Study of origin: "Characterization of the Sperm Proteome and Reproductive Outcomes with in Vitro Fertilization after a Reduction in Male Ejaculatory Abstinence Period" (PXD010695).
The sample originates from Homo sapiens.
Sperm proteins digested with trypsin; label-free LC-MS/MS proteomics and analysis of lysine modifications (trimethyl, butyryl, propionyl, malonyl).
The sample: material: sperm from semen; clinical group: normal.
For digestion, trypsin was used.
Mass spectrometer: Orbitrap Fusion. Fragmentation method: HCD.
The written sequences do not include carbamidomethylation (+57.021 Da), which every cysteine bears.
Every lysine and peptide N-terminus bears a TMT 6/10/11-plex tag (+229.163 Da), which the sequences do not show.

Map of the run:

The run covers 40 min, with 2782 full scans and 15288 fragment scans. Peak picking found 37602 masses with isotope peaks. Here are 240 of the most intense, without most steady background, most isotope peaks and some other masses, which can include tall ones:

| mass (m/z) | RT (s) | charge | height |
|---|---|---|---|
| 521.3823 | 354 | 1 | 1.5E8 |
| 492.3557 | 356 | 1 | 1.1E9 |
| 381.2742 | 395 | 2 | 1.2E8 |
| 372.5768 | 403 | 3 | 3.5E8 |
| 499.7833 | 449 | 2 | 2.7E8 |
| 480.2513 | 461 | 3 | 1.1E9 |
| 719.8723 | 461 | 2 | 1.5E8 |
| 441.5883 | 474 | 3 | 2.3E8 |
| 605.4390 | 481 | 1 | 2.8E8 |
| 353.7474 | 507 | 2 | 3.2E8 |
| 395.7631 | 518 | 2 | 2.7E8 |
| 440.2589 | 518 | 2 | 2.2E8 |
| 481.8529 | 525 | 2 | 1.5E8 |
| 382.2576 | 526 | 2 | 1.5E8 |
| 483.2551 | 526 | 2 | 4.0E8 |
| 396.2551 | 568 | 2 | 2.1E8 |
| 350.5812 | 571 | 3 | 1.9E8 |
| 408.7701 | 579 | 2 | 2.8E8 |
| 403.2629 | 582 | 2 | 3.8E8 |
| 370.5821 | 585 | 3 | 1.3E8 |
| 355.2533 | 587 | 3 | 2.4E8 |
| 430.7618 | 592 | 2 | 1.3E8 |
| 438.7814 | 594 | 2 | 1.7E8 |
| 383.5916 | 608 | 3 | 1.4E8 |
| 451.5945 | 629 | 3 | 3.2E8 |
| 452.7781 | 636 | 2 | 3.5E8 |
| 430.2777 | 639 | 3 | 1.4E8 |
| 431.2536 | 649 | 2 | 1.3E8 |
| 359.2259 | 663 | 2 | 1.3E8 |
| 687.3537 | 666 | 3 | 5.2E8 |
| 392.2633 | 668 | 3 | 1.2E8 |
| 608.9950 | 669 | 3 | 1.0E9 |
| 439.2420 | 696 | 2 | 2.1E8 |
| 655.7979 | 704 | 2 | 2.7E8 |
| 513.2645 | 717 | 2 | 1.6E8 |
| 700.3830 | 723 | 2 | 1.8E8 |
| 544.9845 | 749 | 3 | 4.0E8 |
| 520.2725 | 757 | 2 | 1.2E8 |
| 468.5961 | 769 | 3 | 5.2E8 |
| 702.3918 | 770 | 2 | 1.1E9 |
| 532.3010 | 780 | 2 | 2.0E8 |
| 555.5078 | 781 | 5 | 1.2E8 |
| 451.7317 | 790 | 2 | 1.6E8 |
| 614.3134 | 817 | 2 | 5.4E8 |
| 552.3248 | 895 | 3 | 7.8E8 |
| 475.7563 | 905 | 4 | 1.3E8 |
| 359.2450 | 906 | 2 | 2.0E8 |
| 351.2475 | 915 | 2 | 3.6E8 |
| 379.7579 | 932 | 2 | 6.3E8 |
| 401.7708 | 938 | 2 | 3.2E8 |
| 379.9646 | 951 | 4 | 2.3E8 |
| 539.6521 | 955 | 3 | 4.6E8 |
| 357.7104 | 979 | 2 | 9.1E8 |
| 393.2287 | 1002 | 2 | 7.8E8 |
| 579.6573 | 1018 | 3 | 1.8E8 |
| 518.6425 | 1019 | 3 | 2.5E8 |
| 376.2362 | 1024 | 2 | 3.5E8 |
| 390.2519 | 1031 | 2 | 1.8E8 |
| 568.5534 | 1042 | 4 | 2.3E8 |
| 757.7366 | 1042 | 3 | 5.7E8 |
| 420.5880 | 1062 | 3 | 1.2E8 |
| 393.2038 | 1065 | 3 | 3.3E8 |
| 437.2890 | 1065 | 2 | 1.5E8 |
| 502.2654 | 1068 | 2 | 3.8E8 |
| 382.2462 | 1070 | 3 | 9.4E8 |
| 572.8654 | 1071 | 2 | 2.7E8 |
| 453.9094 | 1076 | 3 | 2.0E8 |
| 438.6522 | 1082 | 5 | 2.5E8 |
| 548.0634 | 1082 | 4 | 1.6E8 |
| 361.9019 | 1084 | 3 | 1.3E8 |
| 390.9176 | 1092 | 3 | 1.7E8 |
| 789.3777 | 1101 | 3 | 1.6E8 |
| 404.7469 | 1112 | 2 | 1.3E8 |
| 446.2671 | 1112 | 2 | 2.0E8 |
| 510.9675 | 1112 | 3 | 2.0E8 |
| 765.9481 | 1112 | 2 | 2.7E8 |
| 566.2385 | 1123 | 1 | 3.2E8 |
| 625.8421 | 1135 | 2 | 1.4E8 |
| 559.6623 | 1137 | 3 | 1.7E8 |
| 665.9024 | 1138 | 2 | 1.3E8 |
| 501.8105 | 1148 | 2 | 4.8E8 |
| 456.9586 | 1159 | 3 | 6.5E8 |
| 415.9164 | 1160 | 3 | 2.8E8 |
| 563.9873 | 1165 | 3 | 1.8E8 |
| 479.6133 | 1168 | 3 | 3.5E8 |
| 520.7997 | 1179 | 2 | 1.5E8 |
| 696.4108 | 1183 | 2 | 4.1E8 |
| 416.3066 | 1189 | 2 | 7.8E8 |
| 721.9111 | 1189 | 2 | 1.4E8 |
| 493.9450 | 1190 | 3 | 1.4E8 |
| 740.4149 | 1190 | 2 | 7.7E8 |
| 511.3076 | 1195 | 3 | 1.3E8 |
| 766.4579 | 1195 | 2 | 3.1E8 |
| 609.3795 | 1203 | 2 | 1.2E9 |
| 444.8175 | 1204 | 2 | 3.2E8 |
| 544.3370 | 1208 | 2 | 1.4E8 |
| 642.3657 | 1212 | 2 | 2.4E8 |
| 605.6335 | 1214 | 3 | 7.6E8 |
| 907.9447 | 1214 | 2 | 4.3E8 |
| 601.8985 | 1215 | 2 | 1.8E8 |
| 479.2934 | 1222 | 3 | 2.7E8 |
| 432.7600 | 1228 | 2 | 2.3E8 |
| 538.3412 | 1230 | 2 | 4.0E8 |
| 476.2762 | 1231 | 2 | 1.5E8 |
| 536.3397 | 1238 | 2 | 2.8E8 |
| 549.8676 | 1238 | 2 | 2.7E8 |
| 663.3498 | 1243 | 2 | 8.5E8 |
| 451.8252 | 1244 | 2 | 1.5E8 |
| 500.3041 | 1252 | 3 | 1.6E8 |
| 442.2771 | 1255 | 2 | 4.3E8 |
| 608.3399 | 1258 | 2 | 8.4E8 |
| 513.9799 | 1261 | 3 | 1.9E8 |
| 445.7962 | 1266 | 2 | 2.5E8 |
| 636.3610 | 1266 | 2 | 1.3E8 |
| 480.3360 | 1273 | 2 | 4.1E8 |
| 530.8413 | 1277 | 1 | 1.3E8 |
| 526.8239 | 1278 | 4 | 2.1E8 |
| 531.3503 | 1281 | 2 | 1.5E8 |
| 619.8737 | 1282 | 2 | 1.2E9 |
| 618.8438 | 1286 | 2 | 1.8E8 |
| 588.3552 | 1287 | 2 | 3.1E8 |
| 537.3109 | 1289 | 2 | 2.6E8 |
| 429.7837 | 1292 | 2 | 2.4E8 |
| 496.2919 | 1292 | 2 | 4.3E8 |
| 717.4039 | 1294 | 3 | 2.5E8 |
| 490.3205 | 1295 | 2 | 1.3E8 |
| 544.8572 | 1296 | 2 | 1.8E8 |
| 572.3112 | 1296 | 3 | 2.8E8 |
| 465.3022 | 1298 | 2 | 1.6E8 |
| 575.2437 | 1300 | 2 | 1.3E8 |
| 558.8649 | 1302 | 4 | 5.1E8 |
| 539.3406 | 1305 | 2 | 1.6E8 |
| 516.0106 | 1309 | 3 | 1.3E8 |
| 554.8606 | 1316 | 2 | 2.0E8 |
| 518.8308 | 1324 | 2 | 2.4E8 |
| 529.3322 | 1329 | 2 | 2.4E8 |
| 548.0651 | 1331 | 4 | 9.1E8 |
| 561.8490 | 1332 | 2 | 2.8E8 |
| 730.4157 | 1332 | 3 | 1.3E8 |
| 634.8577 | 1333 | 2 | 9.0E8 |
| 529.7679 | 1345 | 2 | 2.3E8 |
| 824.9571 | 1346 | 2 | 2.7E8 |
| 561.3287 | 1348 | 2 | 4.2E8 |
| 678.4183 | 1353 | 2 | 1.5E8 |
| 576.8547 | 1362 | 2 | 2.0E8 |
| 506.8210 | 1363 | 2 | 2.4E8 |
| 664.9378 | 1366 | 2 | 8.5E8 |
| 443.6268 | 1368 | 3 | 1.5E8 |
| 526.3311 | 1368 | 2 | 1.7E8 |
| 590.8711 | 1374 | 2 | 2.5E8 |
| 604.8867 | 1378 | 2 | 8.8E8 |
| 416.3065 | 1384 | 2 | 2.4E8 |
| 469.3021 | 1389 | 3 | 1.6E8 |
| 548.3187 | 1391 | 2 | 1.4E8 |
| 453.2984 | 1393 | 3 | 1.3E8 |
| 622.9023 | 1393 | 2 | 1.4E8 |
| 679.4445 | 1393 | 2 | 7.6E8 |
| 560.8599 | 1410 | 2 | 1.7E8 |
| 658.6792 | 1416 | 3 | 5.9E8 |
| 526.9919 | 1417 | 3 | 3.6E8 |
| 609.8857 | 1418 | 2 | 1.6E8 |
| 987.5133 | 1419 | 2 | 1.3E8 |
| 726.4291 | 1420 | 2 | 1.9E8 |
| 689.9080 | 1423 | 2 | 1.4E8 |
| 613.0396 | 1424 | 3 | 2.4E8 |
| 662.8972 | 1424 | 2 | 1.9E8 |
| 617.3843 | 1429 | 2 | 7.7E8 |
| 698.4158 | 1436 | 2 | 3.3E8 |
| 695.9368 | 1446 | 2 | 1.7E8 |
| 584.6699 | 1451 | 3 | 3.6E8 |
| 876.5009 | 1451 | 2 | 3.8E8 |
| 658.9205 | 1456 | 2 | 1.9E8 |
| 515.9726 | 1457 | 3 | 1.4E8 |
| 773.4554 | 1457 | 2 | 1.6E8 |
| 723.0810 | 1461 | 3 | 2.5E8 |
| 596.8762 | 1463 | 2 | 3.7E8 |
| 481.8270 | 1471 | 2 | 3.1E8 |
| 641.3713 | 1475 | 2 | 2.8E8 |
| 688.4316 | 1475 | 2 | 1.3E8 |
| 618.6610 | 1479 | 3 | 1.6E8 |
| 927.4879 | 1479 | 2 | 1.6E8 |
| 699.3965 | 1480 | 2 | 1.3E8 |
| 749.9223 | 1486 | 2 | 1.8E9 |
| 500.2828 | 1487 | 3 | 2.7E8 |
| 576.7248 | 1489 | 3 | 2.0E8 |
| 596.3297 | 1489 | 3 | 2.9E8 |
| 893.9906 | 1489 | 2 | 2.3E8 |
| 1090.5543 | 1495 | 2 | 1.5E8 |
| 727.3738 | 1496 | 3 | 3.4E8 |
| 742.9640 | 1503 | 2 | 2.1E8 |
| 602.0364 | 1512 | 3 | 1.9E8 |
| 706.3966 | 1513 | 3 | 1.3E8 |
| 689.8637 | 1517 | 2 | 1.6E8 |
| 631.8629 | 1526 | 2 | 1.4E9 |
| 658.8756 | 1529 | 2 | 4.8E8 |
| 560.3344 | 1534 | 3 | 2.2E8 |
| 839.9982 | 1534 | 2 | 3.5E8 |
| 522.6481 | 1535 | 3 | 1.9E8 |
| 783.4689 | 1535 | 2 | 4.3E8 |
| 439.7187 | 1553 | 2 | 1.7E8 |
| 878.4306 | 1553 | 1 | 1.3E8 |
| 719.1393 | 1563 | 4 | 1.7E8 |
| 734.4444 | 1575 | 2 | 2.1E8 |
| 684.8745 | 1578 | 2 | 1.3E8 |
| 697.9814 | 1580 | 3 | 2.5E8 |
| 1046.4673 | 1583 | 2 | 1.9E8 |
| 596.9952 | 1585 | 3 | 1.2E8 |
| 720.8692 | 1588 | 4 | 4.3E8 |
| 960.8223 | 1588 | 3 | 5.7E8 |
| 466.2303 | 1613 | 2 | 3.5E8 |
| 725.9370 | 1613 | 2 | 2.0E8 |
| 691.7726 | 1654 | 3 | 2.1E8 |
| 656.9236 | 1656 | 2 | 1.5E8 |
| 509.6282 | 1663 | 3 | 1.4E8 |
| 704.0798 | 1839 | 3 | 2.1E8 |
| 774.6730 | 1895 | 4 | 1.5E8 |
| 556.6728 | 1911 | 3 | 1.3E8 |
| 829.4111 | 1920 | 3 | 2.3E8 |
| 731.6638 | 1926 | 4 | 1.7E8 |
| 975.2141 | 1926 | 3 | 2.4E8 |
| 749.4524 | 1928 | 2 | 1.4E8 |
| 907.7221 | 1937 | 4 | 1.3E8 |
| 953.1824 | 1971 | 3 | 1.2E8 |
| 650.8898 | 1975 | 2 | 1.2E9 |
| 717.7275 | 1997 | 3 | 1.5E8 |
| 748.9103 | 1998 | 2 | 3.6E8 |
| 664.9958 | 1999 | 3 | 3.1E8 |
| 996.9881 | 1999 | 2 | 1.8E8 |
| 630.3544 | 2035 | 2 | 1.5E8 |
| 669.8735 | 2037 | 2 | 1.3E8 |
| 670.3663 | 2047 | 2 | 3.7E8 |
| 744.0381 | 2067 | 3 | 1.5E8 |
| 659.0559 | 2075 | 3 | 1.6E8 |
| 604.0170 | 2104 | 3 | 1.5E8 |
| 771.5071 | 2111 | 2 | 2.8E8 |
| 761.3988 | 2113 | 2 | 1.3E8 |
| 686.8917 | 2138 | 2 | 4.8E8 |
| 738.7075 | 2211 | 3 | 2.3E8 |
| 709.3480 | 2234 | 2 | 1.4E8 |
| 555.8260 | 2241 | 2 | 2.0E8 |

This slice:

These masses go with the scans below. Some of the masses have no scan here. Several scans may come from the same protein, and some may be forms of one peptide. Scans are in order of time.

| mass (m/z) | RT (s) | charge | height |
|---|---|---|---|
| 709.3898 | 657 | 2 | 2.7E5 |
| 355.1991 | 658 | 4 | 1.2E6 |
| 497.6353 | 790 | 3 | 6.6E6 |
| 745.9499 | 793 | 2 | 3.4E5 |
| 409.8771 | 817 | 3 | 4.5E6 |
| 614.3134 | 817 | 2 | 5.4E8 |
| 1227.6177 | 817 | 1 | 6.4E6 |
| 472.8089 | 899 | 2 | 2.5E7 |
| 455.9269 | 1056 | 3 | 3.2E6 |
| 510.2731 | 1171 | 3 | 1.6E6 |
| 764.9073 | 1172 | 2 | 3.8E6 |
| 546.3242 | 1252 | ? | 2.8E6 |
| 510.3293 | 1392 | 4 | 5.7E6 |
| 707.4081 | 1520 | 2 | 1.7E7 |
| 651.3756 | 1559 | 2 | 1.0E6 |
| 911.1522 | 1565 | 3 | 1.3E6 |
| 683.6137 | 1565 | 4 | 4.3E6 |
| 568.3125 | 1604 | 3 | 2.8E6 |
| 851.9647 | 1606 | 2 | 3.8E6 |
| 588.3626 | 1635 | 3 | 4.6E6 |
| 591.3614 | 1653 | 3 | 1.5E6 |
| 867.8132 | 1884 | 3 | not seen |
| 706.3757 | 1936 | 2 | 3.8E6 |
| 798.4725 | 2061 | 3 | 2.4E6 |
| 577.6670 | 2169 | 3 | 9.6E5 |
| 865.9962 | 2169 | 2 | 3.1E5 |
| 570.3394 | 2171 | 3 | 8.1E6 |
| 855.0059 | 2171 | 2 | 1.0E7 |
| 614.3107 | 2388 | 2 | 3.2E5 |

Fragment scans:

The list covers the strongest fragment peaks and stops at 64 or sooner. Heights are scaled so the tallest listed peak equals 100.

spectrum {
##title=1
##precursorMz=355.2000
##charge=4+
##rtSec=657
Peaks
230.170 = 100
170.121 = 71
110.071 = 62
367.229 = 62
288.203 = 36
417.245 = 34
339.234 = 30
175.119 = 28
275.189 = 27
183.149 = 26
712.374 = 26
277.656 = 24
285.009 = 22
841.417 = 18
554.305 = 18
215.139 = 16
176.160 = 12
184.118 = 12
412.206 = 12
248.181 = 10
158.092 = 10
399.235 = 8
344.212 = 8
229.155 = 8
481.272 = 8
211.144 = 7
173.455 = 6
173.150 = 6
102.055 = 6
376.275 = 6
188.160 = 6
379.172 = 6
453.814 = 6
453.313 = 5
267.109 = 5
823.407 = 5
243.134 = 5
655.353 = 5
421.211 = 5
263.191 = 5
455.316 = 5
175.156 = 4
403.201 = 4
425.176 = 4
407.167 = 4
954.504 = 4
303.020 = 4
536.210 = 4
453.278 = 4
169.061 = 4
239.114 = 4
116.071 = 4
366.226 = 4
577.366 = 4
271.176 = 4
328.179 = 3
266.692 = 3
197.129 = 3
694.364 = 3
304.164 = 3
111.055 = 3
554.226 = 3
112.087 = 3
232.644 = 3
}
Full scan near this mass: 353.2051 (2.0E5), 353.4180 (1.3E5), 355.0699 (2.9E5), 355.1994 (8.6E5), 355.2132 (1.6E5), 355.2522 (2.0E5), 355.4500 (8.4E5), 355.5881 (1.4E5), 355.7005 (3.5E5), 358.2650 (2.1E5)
Putative peptide: HPLEGTHELR - 99%
Protein: Zinc finger CCCH domain-containing protein 7A (ZC3H7A, Q8IWR0)
Marked peaks:
ion	m/z
y1	175.119
y2	288.203
y3	417.245
y4	554.305
y4++	277.656
y5	655.353
y5++	328.179
y6	712.374
y7	841.417
y7++	421.211
y8	954.504
b1	367.229
b1++	184.118
b2++	232.644
b3	577.366
y1-NH3	158.092
y2-NH3	271.176
y3-H2O	399.235
y6-H2O	694.364
y7-H2O	823.407
y7-H2O++	412.206
a1	339.234
internal-PL-CO	183.149
internal-PL	211.144
internal-LE-CO	215.139
internal-TH	239.114
internal-LE	243.134
internal-HE	267.109
internal-EGTH	425.176
immonium E	102.055
immonium H	110.071
immonium R-NH3	112.087
intact tag	230.170

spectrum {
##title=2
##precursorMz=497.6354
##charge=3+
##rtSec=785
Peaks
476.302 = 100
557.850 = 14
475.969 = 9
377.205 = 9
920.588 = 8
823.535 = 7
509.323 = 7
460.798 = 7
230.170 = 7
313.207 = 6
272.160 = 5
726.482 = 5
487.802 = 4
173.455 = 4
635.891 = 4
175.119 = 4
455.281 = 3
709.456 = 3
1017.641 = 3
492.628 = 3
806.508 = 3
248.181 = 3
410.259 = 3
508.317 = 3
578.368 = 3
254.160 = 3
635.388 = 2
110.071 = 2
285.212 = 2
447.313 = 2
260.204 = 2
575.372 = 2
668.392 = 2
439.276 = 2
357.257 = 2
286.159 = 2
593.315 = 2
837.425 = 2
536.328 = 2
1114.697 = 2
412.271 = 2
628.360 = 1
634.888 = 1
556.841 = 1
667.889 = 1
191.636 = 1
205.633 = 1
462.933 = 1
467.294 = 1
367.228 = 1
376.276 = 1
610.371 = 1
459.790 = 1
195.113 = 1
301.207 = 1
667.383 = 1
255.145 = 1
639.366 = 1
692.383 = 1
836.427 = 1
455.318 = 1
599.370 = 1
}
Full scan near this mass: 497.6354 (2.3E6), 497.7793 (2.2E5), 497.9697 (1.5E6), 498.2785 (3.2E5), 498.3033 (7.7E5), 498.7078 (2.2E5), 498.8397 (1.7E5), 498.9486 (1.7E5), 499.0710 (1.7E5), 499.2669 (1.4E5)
Putative peptide: M[Oxidation]PPPPPKPR - 99%
Protein: Cylicin-1 (CYLC1, P35663)
Marked peaks:
ion	m/z
y1	175.119
y4	726.482
y5	823.535
y5++	412.271
y6	920.588
y6++	460.798
y7	1017.641
y7++	509.323
y8	1114.697
y8++	557.850
b1	377.205
b7++	610.371
y2-H2O	254.160
y2-NH3	255.145
y4-NH3	709.456
y5-NH3	806.508
b2-CH4SO	410.259
precursor-CH4SO+++	476.302
intact tag	230.170

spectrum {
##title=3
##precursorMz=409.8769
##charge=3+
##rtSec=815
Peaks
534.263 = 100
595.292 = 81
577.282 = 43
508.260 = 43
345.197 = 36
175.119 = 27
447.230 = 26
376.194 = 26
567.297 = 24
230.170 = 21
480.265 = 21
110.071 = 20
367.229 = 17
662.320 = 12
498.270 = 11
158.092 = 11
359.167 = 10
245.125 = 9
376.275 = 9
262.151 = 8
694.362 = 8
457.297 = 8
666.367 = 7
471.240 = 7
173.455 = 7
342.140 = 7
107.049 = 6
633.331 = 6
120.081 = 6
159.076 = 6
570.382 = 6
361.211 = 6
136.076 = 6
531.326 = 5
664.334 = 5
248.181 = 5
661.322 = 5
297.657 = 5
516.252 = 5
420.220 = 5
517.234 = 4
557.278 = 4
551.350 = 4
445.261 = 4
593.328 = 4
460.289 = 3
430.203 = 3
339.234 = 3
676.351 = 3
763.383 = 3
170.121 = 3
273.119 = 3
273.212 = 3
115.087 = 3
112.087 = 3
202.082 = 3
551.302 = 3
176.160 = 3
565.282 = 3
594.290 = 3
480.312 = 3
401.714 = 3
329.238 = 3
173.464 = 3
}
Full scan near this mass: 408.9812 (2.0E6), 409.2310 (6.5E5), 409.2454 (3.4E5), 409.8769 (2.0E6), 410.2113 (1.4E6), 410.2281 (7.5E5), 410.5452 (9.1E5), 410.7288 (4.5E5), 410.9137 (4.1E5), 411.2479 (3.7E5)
Putative peptide: DYSVSANSR - 99%
Protein: L-lactate dehydrogenase C chain (LDHC, P07864)
Marked peaks:
ion	m/z
y1	175.119
y2	262.151
y3	376.194
y4	447.230
y5	534.263
y6	633.331
b1	345.197
b2	508.260
b3	595.292
b4	694.362
y1-NH3	158.092
y2-NH3	245.125
y3-NH3	359.167
y4-NH3	430.203
y5-H2O	516.252
y5-NH3	517.234
b3-H2O	577.282
b4-H2O	676.351
b5-H2O	763.383
a2	480.265
a3	567.297
a4	666.367
internal-SA	159.076
internal-NS	202.082
internal-SAN	273.119
immonium R-NH3	112.087
immonium Y	136.076
intact tag	230.170

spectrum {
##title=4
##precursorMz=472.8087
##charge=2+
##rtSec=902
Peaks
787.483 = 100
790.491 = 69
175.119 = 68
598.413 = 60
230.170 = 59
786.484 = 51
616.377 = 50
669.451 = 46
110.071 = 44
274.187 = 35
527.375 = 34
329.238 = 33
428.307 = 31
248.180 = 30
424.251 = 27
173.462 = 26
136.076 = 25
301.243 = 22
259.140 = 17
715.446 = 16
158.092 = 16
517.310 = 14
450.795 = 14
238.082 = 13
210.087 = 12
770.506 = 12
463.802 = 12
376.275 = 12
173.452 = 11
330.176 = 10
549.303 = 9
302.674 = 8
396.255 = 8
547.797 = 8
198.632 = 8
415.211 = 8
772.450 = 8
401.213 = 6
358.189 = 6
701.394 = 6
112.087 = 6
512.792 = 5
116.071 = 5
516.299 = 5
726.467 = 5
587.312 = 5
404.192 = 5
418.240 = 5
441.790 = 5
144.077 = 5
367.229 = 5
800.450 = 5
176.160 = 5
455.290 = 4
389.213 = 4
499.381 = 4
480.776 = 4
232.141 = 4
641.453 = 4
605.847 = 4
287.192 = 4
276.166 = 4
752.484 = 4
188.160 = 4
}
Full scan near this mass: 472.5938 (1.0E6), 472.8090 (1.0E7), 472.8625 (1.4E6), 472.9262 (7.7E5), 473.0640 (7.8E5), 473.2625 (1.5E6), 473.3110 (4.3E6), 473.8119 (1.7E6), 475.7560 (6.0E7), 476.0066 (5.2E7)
Putative peptide: VVVAATR - 99%
Protein: Nicastrin (NCSTN, Q92542)
Marked peaks:
ion	m/z
y1	175.119
y2	276.166
y4	418.240
y5	517.310
y6	616.377
b1	329.238
b2	428.307
b3	527.375
b4	598.413
b5	669.451
y1-NH3	158.092
y2-NH3	259.140
y3-NH3	330.176
y4-NH3	401.213
b6-H2O	752.484
a1	301.243
a3	499.381
a5	641.453
precursor-H2O++	463.802
immonium R-NH3	112.087
intact tag	230.170

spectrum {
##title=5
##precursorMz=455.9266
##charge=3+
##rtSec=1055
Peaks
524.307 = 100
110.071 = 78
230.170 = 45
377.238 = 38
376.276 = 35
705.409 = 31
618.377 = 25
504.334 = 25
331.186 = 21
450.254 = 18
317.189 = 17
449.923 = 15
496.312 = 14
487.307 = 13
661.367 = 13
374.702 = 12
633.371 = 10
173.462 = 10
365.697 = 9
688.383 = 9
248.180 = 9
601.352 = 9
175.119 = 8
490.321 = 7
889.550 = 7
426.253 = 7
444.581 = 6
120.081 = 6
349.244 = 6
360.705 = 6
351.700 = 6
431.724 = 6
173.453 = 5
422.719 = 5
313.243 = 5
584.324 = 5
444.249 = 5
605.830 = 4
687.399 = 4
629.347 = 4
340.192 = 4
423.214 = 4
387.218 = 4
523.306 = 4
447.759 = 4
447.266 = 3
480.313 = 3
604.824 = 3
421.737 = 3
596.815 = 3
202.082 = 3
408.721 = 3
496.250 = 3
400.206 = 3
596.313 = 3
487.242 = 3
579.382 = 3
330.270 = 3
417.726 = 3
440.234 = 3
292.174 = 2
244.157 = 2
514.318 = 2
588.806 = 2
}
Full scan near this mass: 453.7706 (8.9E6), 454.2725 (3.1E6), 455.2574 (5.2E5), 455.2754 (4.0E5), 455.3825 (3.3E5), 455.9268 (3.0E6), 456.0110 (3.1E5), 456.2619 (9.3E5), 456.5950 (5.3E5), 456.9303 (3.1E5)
Putative peptide: FFHSNQK - 99%
Protein: N-alpha-acetyltransferase 25, NatB auxiliary subunit (NAA25, Q14CX7)
Marked peaks:
ion	m/z
y1	376.276
y2	504.334
y3	618.377
y4	705.409
y5++	421.737
b1	377.238
b2	524.307
b3	661.367
b3++	331.186
b4++	374.702
b5++	431.724
y2-NH3	487.307
y2-NH3++	244.157
y3-NH3	601.352
y4-H2O	687.399
y4-NH3	688.383
b4-H2O++	365.697
b5-H2O++	422.719
b5-NH3++	423.214
b6-NH3++	487.242
a1	349.244
a2	496.312
a3	633.371
precursor-H2O+++	449.923
precursor-NH3+++	450.254
internal-SN	202.082
immonium H	110.071
immonium F	120.081
intact tag	230.170

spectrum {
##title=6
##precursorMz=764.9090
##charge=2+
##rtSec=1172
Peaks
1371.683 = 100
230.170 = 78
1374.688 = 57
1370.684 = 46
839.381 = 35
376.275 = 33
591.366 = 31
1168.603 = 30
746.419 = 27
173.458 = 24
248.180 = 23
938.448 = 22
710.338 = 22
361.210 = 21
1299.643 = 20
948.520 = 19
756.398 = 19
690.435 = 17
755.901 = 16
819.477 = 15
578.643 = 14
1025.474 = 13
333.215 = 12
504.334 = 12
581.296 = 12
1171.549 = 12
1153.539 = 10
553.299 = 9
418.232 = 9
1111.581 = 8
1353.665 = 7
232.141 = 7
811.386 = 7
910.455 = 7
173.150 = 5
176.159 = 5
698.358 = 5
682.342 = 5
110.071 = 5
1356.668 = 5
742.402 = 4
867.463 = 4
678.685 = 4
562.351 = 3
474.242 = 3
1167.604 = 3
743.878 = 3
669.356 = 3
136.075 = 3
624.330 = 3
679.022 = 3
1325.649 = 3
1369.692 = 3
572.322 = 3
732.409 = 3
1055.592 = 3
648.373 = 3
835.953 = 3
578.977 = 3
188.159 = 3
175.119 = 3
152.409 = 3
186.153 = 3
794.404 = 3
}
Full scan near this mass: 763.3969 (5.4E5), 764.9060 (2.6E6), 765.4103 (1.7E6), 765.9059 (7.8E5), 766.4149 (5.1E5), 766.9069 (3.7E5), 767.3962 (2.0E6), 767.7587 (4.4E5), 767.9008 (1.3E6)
Putative peptide: MGYEEVSQK - 99%
Protein: Ubiquitin thioesterase otulin (OTULIN, Q96BN8)
Marked peaks:
ion	m/z
y1	376.275
y2	504.334
y3	591.366
y4	690.435
y5	819.477
y6	948.520
y7	1111.581
y8	1168.603
b1	361.210
b2	418.232
b3	581.296
b4	710.338
b5	839.381
b6	938.448
b7	1025.474
b8	1153.539
a1	333.215
a3	553.299
a4	682.342
a5	811.386
a6	910.455
precursor-H2O++	755.901
precursor-NH3++	756.398
immonium Y	136.075
intact tag	230.170

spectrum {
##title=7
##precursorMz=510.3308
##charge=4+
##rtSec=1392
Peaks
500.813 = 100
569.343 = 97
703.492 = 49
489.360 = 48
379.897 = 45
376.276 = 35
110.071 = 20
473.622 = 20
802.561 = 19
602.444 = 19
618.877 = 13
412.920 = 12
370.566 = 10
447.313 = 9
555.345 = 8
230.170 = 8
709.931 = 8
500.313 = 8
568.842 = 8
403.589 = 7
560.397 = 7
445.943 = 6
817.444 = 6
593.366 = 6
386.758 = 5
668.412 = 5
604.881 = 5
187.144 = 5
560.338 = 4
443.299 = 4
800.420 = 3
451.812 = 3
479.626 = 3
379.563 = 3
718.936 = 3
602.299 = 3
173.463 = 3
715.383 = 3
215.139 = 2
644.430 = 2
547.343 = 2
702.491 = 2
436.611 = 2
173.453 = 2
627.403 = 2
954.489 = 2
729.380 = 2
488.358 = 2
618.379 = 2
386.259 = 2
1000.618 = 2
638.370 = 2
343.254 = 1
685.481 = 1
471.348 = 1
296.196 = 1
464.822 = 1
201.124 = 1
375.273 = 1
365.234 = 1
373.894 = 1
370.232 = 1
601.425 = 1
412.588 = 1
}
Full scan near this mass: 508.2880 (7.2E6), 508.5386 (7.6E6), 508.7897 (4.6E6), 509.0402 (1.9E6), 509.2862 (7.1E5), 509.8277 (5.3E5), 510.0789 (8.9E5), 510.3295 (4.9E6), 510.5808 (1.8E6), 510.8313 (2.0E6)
Putative peptide: ANKLDHVVTIIK - 99%
Protein: Protein arginine N-methyltransferase 1 (PRMT1, Q99873)
Marked peaks:
ion	m/z
y1	376.276
y2	489.360
y3	602.444
y4	703.492
y5	802.561
b3++	386.758
b4++	443.299
b5	1000.618
b5++	500.813
b6++	569.343
b6+++	379.897
b7++	618.877
b7+++	412.920
b8++	668.412
b8+++	445.943
b9++	718.936
b9+++	479.626
y2-H2O	471.348
y4-H2O	685.481
y8-NH3++	568.842
b6-H2O++	560.338
b9-H2O++	709.931
internal-TI-CO	187.144
internal-VT	201.124
internal-TI	215.139
immonium H	110.071
intact tag	230.170

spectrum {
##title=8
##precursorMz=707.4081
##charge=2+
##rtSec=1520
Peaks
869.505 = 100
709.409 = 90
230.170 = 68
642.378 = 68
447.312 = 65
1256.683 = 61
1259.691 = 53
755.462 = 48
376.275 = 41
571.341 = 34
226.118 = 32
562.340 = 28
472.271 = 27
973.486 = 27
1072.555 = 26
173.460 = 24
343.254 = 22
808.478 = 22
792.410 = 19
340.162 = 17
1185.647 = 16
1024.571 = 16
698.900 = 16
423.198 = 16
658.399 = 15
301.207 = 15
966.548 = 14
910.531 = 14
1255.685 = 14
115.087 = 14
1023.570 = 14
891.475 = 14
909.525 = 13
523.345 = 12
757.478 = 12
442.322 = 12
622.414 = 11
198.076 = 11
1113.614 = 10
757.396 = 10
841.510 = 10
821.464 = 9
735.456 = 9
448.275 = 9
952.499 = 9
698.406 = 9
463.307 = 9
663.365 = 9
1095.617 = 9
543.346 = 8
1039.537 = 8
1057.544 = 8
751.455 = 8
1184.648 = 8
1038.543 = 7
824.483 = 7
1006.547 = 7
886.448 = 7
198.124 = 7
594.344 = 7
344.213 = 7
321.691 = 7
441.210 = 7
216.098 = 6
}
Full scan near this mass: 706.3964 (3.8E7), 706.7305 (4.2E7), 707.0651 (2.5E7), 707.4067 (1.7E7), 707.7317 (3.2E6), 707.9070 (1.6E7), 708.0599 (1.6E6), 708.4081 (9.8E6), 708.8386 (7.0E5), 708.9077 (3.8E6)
Putative peptide: AFSQEVFK - 99%
Protein: Cilia- and flagella-associated protein 44 (CFAP44, Q96MT7)
Marked peaks:
ion	m/z
y1	376.275
y2	523.345
y3	622.414
y4	751.455
y6	966.548
y7	1113.614
b1	301.207
b2	448.275
b4	663.365
b5	792.410
b6	891.475
b7	1038.543
precursor-H2O++	698.406
precursor-NH3++	698.900
intact tag	230.170
Likely interfering peptide: NQVALNPQNTVFDAK, 3+, precursor 706.40. Ions: y2 447.312, b2 472.271, y3 562.340, b3 571.341, b4 642.378, y4 709.409, b5 755.462, y5 808.478, b6 869.505, y6 909.525, y7 1023.570

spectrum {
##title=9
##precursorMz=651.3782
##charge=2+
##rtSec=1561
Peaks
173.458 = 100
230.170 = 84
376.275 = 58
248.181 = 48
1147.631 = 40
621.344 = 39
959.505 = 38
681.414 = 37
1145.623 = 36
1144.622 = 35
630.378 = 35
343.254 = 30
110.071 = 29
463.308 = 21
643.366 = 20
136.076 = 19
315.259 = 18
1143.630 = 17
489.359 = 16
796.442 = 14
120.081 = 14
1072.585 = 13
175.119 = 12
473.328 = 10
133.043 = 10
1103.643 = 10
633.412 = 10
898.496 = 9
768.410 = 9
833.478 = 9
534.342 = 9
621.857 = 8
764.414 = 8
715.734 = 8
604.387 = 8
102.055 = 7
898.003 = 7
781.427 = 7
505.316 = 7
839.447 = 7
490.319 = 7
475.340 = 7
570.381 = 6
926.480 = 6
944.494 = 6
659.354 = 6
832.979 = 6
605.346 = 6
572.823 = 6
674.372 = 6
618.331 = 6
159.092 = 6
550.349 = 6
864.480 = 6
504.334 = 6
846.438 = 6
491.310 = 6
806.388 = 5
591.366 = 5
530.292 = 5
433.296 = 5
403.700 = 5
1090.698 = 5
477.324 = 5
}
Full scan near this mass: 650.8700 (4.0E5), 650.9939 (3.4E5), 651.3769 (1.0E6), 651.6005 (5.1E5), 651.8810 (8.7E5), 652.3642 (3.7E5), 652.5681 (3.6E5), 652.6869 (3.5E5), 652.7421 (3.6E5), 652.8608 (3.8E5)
Putative peptide: IYDFASK - 99%
Protein: Cilia- and flagella-associated protein 44 (CFAP44, Q96MT7)
Marked peaks:
ion	m/z
y1	376.275
y2	463.308
y3	534.342
y4	681.414
y5	796.442
y6	959.505
b1	343.254
b3	621.344
b4	768.410
b5	839.447
b6	926.480
a1	315.259
immonium F	120.081
immonium Y	136.076
intact tag	230.170

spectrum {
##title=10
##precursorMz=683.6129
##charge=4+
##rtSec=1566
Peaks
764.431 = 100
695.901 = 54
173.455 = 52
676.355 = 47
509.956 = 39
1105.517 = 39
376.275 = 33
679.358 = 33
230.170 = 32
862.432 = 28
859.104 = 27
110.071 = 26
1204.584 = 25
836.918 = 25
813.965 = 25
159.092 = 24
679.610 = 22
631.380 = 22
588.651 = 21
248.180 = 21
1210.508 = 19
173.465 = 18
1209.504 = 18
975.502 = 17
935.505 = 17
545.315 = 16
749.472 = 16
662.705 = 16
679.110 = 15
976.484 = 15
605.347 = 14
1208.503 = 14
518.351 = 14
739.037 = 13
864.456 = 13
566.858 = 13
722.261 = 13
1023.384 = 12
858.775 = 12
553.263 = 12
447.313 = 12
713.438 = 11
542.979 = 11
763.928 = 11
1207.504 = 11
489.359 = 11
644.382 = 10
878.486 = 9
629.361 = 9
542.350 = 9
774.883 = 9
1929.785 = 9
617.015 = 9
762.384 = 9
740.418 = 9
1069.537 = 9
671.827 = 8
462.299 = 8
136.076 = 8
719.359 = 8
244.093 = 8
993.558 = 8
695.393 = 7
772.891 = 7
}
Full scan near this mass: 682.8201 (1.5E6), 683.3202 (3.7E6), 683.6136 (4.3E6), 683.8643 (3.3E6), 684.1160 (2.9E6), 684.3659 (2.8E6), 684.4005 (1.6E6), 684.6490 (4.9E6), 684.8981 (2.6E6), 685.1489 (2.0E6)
Putative peptide: VSEMWNEVHEEKEQAAK - 99%
Protein: Serine/threonine-protein phosphatase 2A activator (PTPA, Q15257)
Marked peaks:
ion	m/z
y1	376.275
y2	447.313
y3	518.351
y6++	566.858
y7++	631.380
y8++	695.901
y9++	764.431
y9+++	509.956
y10++	813.965
y10+++	542.979
y11++	878.486
y12++	935.505
b3	545.315
b4	676.355
b5	862.432
b6	976.484
b7	1105.517
b8	1204.584
b15+++	762.384
precursor-H2O++++	679.110
precursor-NH3++++	679.358
internal-NE	244.093
immonium H	110.071
immonium W	159.092
intact tag	230.170
precursor-NH3++++ isotope	679.610

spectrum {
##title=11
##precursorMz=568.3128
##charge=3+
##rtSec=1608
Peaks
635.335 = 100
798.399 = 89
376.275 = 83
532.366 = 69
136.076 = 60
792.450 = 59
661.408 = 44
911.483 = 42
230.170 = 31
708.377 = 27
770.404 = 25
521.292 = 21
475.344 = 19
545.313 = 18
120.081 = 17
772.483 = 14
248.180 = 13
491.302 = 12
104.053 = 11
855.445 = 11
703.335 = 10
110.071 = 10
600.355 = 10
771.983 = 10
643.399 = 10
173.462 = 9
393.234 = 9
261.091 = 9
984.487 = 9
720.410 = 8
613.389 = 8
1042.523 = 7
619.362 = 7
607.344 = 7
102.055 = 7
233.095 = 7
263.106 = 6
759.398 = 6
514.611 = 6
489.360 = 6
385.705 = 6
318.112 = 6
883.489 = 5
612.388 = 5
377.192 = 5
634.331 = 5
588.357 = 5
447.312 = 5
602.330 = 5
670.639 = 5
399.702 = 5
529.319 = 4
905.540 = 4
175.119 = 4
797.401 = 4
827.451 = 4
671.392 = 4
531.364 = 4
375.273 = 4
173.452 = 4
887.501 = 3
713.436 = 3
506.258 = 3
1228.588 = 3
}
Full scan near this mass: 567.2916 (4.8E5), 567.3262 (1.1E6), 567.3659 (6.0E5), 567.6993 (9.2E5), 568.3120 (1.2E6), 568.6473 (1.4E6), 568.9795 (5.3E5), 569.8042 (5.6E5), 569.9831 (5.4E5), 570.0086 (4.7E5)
Putative peptide: YQNYIMEGVK - 99%
Protein: E3 ubiquitin-protein ligase RNF114 (RNF114, Q9Y508)
Marked peaks:
ion	m/z
y1	376.275
y2	475.344
y3	532.366
y4	661.408
y5	792.450
y6	905.540
b1	393.234
b2	521.292
b3	635.335
b4	798.399
b5	911.483
b6	1042.523
b8	1228.588
y4-H2O	643.399
a3	607.344
a4	770.404
a5	883.489
internal-ME-CO	233.095
internal-ME	261.091
internal-MEG	318.112
immonium E	102.055
immonium M	104.053
immonium Y	136.076
intact tag	230.170

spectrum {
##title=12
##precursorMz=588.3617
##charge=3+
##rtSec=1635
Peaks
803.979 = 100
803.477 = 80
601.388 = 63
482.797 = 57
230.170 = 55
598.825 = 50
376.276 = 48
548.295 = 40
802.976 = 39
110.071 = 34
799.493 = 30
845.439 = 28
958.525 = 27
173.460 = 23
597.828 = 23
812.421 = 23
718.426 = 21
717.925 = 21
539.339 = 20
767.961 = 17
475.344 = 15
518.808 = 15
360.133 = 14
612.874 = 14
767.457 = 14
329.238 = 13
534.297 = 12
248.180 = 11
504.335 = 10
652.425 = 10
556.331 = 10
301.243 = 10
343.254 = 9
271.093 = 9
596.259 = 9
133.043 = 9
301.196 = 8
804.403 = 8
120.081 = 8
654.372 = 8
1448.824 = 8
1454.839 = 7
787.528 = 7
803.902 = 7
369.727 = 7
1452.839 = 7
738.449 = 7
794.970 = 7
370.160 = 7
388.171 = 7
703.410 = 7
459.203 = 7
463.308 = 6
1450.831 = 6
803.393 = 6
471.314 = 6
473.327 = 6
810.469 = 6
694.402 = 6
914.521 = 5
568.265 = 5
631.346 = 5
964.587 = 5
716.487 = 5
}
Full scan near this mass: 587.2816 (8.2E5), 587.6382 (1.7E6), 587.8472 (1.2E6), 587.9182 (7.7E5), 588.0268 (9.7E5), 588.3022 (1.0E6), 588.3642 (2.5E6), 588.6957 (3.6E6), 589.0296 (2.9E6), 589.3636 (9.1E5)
Putative peptide: VYKDFLYK - 99%
Protein: Cilia- and flagella-associated protein 100 (CFAP100, Q494V2)
Marked peaks:
ion	m/z
y1	376.276
y2	539.339
y3	652.425
y4	799.493
y5	914.521
y7++	717.925
b1	329.238
b4	964.587
b4++	482.797
b5++	556.331
b6++	612.874
b7++	694.402
a1	301.243
immonium F	120.081
intact tag	230.170
y7++ isotope	718.426

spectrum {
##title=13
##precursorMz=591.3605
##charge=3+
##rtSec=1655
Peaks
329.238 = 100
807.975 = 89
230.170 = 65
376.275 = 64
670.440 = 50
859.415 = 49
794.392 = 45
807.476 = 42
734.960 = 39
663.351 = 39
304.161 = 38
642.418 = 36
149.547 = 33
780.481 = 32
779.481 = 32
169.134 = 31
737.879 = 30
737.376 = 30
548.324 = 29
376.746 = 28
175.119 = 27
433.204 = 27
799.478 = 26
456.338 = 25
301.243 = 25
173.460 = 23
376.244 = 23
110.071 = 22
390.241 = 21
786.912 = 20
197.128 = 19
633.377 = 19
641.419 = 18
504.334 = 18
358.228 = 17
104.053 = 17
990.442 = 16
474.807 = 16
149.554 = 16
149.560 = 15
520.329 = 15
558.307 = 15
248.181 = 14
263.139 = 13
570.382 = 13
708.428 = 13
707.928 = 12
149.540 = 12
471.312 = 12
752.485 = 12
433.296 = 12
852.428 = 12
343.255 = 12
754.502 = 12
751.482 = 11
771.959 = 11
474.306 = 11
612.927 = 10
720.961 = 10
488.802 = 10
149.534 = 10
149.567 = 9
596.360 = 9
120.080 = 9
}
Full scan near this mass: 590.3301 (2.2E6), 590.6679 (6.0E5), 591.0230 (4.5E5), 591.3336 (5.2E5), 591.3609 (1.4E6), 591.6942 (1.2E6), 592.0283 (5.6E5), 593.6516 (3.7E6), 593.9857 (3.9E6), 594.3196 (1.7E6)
Putative peptide: QLVALLKDEER - 99%
Protein: Epsin-2 (EPN2, O95208)
Marked peaks:
ion	m/z
y1	175.119
y2	304.161
y3	433.204
y10++	707.928
b1	358.228
b2	471.312
b3	570.382
b4	641.419
b5	754.502
b7++	612.927
b8++	670.440
b9++	734.960
b10++	799.478
intact tag	230.170
y10++ isotope	708.428

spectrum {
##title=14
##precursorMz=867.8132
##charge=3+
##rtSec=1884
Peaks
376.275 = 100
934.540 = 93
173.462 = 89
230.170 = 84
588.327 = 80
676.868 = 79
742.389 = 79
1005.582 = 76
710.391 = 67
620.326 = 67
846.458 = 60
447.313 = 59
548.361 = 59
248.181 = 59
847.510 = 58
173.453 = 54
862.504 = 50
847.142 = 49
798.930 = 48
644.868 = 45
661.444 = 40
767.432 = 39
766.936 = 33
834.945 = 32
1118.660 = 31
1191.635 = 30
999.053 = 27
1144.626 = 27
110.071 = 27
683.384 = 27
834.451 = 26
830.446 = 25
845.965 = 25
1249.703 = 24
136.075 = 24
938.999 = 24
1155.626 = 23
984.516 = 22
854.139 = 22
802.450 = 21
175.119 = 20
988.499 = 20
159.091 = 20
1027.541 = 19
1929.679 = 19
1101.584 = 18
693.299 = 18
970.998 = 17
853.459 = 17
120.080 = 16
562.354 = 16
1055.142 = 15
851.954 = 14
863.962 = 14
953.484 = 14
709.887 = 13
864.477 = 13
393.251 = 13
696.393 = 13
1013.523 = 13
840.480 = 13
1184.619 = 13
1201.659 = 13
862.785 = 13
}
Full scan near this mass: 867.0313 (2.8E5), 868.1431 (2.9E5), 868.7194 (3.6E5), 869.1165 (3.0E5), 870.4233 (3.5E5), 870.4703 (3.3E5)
Putative peptide: M[Oxidation]KDFQDLMLASGELTAK - 99%
Protein: Methylmalonic aciduria type A protein, mitochondrial (MMAA, Q8IVH4)
Marked peaks:
ion	m/z
y1	376.275
y2	447.313
y3	548.361
y4	661.444
y6	847.510
y7	934.540
y8	1005.582
y9	1118.660
y10	1249.703
b6++	620.326
b7++	676.868
b8++	742.389
b9++	798.930
b10++	834.451
b13++	970.998
b14++	1027.541
immonium F	120.080
intact tag	230.170

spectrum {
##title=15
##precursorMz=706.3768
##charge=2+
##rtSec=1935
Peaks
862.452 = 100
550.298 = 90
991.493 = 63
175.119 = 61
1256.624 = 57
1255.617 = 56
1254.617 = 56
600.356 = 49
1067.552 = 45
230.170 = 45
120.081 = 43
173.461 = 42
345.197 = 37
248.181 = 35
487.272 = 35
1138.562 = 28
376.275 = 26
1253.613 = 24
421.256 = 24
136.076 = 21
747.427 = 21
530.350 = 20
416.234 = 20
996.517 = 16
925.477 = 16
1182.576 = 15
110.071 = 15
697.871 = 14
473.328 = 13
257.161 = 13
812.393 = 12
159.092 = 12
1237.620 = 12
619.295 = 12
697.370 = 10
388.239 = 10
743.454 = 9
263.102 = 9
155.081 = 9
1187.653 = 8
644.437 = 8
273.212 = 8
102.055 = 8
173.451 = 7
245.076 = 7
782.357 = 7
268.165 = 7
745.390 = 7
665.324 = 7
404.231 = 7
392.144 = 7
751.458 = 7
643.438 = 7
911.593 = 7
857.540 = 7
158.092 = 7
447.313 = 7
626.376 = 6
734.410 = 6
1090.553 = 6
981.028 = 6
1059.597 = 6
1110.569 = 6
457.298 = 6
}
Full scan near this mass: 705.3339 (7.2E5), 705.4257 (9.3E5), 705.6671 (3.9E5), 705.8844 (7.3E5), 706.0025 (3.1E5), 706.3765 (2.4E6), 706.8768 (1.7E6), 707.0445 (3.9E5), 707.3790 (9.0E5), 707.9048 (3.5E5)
Putative peptide: DAALFDEFVR - 99%
Protein: Cilia- and flagella-associated protein 100 (CFAP100, Q494V2)
Marked peaks:
ion	m/z
y1	175.119
y3	421.256
y4	550.298
y5	665.324
y6	812.393
y7	925.477
y8	996.517
y9	1067.552
b1	345.197
b2	416.234
b3	487.272
b4	600.356
b5	747.427
b6	862.452
b7	991.493
b8	1138.562
b9	1237.620
y1-NH3	158.092
y2-NH3	257.161
y3-NH3	404.231
a2	388.239
a8	1110.569
precursor-H2O++	697.370
internal-DE	245.076
internal-FD	263.102
internal-FDE	392.144
immonium E	102.055
immonium F	120.081
intact tag	230.170
precursor-H2O++ isotope	697.871

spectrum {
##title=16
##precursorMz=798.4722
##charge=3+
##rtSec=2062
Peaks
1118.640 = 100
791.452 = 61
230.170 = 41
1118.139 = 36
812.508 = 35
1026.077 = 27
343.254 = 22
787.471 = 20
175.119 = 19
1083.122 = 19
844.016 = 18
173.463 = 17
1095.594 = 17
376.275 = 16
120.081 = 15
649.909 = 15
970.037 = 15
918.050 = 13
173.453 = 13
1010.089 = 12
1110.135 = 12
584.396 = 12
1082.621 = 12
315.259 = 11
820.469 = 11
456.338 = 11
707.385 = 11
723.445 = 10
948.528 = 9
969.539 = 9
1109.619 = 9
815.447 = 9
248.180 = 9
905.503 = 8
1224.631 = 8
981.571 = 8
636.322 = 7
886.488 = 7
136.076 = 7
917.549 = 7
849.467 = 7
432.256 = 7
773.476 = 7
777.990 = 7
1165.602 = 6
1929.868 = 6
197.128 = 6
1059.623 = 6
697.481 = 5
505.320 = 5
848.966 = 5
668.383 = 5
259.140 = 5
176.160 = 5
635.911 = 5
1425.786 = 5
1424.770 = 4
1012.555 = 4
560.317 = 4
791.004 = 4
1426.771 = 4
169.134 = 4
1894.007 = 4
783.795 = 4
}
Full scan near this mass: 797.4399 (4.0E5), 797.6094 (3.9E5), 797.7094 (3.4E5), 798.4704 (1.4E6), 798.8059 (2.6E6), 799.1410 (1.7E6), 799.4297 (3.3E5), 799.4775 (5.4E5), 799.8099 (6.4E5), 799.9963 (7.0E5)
Putative peptide: LLQLDKEFQLFQGVTR - 99%
Protein: tRNA (cytidine(32)/guanosine(34)-2'-O)-methyltransferase (FTSJ1, Q9UET6)
Marked peaks:
ion	m/z
y1	175.119
y4	432.256
y5	560.317
y6	707.385
y7	820.469
y8	948.528
y9	1095.594
y10	1224.631
y11++	791.452
y12++	848.966
y13++	905.503
y14++	969.539
y15++	1026.077
b1	343.254
b2	456.338
b3	584.396
b4	697.481
b5	812.508
b7++	649.909
b8++	723.445
b9++	787.471
b10++	844.016
b11++	917.549
b12++	981.571
b13++	1010.089
b14++	1059.623
b15++	1110.135
y2-NH3	259.140
a1	315.259
immonium F	120.081
intact tag	230.170
y12++ isotope	849.467
b11++ isotope	918.050
y14++ isotope	970.037

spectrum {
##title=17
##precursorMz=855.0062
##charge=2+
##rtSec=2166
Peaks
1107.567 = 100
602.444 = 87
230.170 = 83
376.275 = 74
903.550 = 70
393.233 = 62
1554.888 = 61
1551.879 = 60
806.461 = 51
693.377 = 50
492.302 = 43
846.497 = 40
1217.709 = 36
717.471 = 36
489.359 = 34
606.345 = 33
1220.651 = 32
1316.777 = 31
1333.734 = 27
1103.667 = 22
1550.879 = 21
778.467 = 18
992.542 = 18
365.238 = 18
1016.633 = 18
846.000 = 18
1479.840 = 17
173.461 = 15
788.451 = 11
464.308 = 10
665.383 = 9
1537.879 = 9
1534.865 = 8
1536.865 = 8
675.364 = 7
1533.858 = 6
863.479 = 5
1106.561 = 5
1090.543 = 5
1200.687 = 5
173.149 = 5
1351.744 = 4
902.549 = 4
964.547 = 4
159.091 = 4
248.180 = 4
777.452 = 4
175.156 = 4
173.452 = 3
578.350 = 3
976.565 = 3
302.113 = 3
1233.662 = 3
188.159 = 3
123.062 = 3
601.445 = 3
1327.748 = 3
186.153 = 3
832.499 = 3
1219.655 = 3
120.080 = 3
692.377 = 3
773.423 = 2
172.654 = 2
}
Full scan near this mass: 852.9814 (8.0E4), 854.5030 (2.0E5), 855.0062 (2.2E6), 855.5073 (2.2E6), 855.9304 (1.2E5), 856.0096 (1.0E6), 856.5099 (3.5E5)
Putative peptide: YVNSIWDLLK - 99%
Protein: Cullin-3 (CUL3, Q13618)
Marked peaks:
ion	m/z
y1	376.275
y2	489.359
y3	602.444
y4	717.471
y5	903.550
y6	1016.633
y7	1103.667
y8	1217.709
y9	1316.777
b1	393.233
b2	492.302
b3	606.345
b4	693.377
b5	806.461
b6	992.542
b7	1107.567
b8	1220.651
b9	1333.734
y8-NH3	1200.687
b4-H2O	675.364
b5-H2O	788.451
b7-NH3	1090.543
a1	365.238
a2	464.308
a3	578.350
a4	665.383
a5	778.467
a6	964.547
precursor-H2O++	846.000
precursor-NH3++	846.497
internal-WD	302.113
immonium W	159.091
intact tag	230.170

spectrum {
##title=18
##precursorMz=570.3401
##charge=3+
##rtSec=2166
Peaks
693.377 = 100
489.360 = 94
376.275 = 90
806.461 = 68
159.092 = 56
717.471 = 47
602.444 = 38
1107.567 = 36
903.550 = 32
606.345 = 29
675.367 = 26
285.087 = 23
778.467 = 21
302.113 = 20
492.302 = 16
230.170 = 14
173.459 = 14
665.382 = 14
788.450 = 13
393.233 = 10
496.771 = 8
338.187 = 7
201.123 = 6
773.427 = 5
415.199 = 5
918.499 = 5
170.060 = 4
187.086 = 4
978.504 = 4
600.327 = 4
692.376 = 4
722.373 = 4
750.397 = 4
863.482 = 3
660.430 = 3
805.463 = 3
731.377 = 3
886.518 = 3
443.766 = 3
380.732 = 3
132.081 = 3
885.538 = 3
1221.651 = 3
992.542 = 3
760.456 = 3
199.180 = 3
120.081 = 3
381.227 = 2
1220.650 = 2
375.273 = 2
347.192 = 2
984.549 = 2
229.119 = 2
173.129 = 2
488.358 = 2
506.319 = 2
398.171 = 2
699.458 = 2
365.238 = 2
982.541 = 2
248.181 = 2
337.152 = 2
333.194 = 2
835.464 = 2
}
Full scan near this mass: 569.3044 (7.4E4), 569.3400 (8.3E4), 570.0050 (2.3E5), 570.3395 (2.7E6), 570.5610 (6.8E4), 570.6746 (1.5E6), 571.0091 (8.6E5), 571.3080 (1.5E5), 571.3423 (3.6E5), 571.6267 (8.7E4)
The same neutral mass as scan 17, at another charge and at about the same time. Shared peaks include that scan's b6, b7, b8, y1, y2, y3, y4 and y5.
Putative peptide: YVNSIWDLLK - 99%
Protein: Cullin-3 (CUL3, Q13618)
Marked peaks:
ion	m/z
y1	376.275
y2	489.360
y3	602.444
y4	717.471
y5	903.550
b1	393.233
b2	492.302
b3	606.345
b4	693.377
b5	806.461
b6	992.542
b7	1107.567
b8	1220.650
y4-H2O	699.458
y5-H2O	885.538
y5-NH3	886.518
y5-NH3++	443.766
b4-H2O	675.367
b5-H2O	788.450
a1	365.238
a4	665.382
a5	778.467
internal-SI-CO	173.129
internal-SI	201.123
internal-DL	229.119
internal-WD	302.113
internal-IWD	415.199
immonium W	159.092
intact tag	230.170
b8 isotope	1221.651

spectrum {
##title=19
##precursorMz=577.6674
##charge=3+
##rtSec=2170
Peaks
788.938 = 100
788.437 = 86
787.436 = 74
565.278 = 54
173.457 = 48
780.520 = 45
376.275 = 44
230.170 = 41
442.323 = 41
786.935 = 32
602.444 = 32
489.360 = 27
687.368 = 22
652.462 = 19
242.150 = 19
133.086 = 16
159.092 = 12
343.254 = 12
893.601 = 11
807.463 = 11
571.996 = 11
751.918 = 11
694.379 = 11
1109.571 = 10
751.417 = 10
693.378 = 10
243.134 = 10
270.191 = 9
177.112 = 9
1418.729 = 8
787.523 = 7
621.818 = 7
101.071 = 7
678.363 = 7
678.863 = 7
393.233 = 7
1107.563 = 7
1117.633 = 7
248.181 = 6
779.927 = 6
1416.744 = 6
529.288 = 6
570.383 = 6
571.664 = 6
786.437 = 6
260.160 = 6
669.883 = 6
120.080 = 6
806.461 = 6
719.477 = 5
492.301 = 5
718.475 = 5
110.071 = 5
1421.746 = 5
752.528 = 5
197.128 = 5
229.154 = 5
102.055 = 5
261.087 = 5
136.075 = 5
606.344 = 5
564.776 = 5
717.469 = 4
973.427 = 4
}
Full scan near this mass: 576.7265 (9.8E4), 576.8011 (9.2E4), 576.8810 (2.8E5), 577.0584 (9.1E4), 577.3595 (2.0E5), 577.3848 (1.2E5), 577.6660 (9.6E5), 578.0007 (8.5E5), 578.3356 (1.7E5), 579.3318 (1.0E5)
Relative to scan 18, this peptide measures about 21.98 Da heavier. Shared peaks include scan 18's b1, b2, b3, b4, b5, y1, y2 and y3.
Putative peptide: YVNSIWDLLK, carrying a sodium ion in place of a proton (+21.982 Da) at an undetermined site - 90%
Protein: Cullin-3 (CUL3, Q13618)
Marked peaks:
ion	m/z
y1	376.275
y2	489.360
y3	602.444
y9++	669.883
b1	393.233
b2	492.301
b3	606.344
b4	693.378
b5	806.461
precursor-H2O+++	571.664
precursor-NH3+++	571.996
immonium Y	136.075
immonium W	159.092
intact tag	230.170

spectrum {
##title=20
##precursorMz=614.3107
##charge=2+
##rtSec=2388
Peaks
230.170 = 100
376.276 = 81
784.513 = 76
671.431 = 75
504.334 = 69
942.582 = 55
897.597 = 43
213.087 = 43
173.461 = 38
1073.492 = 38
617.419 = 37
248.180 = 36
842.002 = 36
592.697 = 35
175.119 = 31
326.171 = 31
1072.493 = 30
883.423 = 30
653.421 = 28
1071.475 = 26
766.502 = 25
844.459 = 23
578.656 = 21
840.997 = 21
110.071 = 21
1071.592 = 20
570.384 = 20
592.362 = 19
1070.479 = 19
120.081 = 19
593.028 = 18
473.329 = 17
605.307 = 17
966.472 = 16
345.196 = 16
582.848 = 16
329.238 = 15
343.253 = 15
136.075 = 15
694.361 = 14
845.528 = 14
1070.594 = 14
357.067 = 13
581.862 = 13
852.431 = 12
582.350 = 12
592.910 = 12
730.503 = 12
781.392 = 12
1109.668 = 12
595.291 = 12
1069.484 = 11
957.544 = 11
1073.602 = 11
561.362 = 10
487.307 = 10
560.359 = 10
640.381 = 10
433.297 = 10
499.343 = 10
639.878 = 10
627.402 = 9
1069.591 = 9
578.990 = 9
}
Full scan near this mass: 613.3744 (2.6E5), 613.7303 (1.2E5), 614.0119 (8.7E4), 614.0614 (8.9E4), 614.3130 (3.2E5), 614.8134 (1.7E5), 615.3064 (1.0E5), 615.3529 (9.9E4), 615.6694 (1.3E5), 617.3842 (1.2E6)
Same neutral mass as scan 3, in a different charge state, but 26 min later. The peaks in common include scan 3's b1, b3, b4 and y1.
Putative peptide: DYSVSANSR - 90%
Protein: L-lactate dehydrogenase C chain (LDHC, P07864)
Marked peaks:
ion	m/z
y1	175.119
y8	883.423
b1	345.196
b3	595.291
b4	694.361
b5	781.392
b6	852.431
b7	966.472
precursor-H2O++	605.307
immonium Y	136.075
intact tag	230.170

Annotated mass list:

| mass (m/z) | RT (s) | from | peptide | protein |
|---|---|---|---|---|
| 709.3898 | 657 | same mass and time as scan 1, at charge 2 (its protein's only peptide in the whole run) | HPLEGTHELR | ZC3H7A (rests on one peptide) |
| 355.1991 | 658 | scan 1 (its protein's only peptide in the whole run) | HPLEGTHELR | ZC3H7A (rests on one peptide) |
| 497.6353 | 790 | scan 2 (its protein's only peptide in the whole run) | M[Oxidation]PPPPPKPR | CYLC1 (rests on one peptide) |
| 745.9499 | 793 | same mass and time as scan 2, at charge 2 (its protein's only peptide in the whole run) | M[Oxidation]PPPPPKPR | CYLC1 (rests on one peptide) |
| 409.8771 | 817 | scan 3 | DYSVSANSR | LDHC |
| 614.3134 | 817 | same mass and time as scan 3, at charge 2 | DYSVSANSR | LDHC |
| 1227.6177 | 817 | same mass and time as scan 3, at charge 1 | DYSVSANSR | LDHC |
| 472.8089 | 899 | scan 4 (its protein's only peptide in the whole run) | VVVAATR | NCSTN (rests on one peptide) |
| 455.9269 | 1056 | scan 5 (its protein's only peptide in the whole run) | FFHSNQK | NAA25 (rests on one peptide) |
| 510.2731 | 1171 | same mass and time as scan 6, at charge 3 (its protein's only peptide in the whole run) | MGYEEVSQK | OTULIN (rests on one peptide) |
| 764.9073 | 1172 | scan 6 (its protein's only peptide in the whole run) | MGYEEVSQK | OTULIN (rests on one peptide) |
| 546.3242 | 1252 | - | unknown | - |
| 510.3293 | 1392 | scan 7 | ANKLDHVVTIIK | PRMT1 |
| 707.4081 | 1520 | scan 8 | AFSQEVFK | CFAP44 |
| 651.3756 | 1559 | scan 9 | IYDFASK | CFAP44 |
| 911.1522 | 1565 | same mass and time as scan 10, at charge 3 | VSEMWNEVHEEKEQAAK | PTPA |
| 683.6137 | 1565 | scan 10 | VSEMWNEVHEEKEQAAK | PTPA |
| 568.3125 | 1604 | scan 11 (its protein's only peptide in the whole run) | YQNYIMEGVK | RNF114 (rests on one peptide) |
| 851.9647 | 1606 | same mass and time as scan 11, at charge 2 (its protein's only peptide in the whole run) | YQNYIMEGVK | RNF114 (rests on one peptide) |
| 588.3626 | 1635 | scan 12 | VYKDFLYK | CFAP100 |
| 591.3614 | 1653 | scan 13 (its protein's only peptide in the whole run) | QLVALLKDEER | EPN2 (rests on one peptide) |
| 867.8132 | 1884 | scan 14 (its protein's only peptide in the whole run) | M[Oxidation]KDFQDLMLASGELTAK | MMAA (rests on one peptide) |
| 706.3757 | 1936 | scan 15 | DAALFDEFVR | CFAP100 |
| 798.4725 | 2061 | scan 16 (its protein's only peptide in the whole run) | LLQLDKEFQLFQGVTR | FTSJ1 (rests on one peptide) |
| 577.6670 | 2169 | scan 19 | YVNSIWDLLK with a sodium ion in place of a proton (+21.982 Da) (unlocalised) | CUL3 |
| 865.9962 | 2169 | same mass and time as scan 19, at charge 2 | YVNSIWDLLK + a sodium ion in place of a proton (+21.982 Da) (site open) | CUL3 |
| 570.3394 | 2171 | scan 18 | YVNSIWDLLK | CUL3 |
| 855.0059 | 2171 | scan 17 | YVNSIWDLLK | CUL3 |
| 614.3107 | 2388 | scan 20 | DYSVSANSR | LDHC |

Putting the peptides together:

- Scans 8 and 9: 2 peptides of Cilia- and flagella-associated protein 44 (CFAP44, Q96MT7). These scans cover residues 270-277 and 496-502 of its 1854 residues.
- Scans 12 and 15: 2 peptides of Cilia- and flagella-associated protein 100 (CFAP100, Q494V2). These scans cover residues 196-205 and 258-265 of its 611 residues.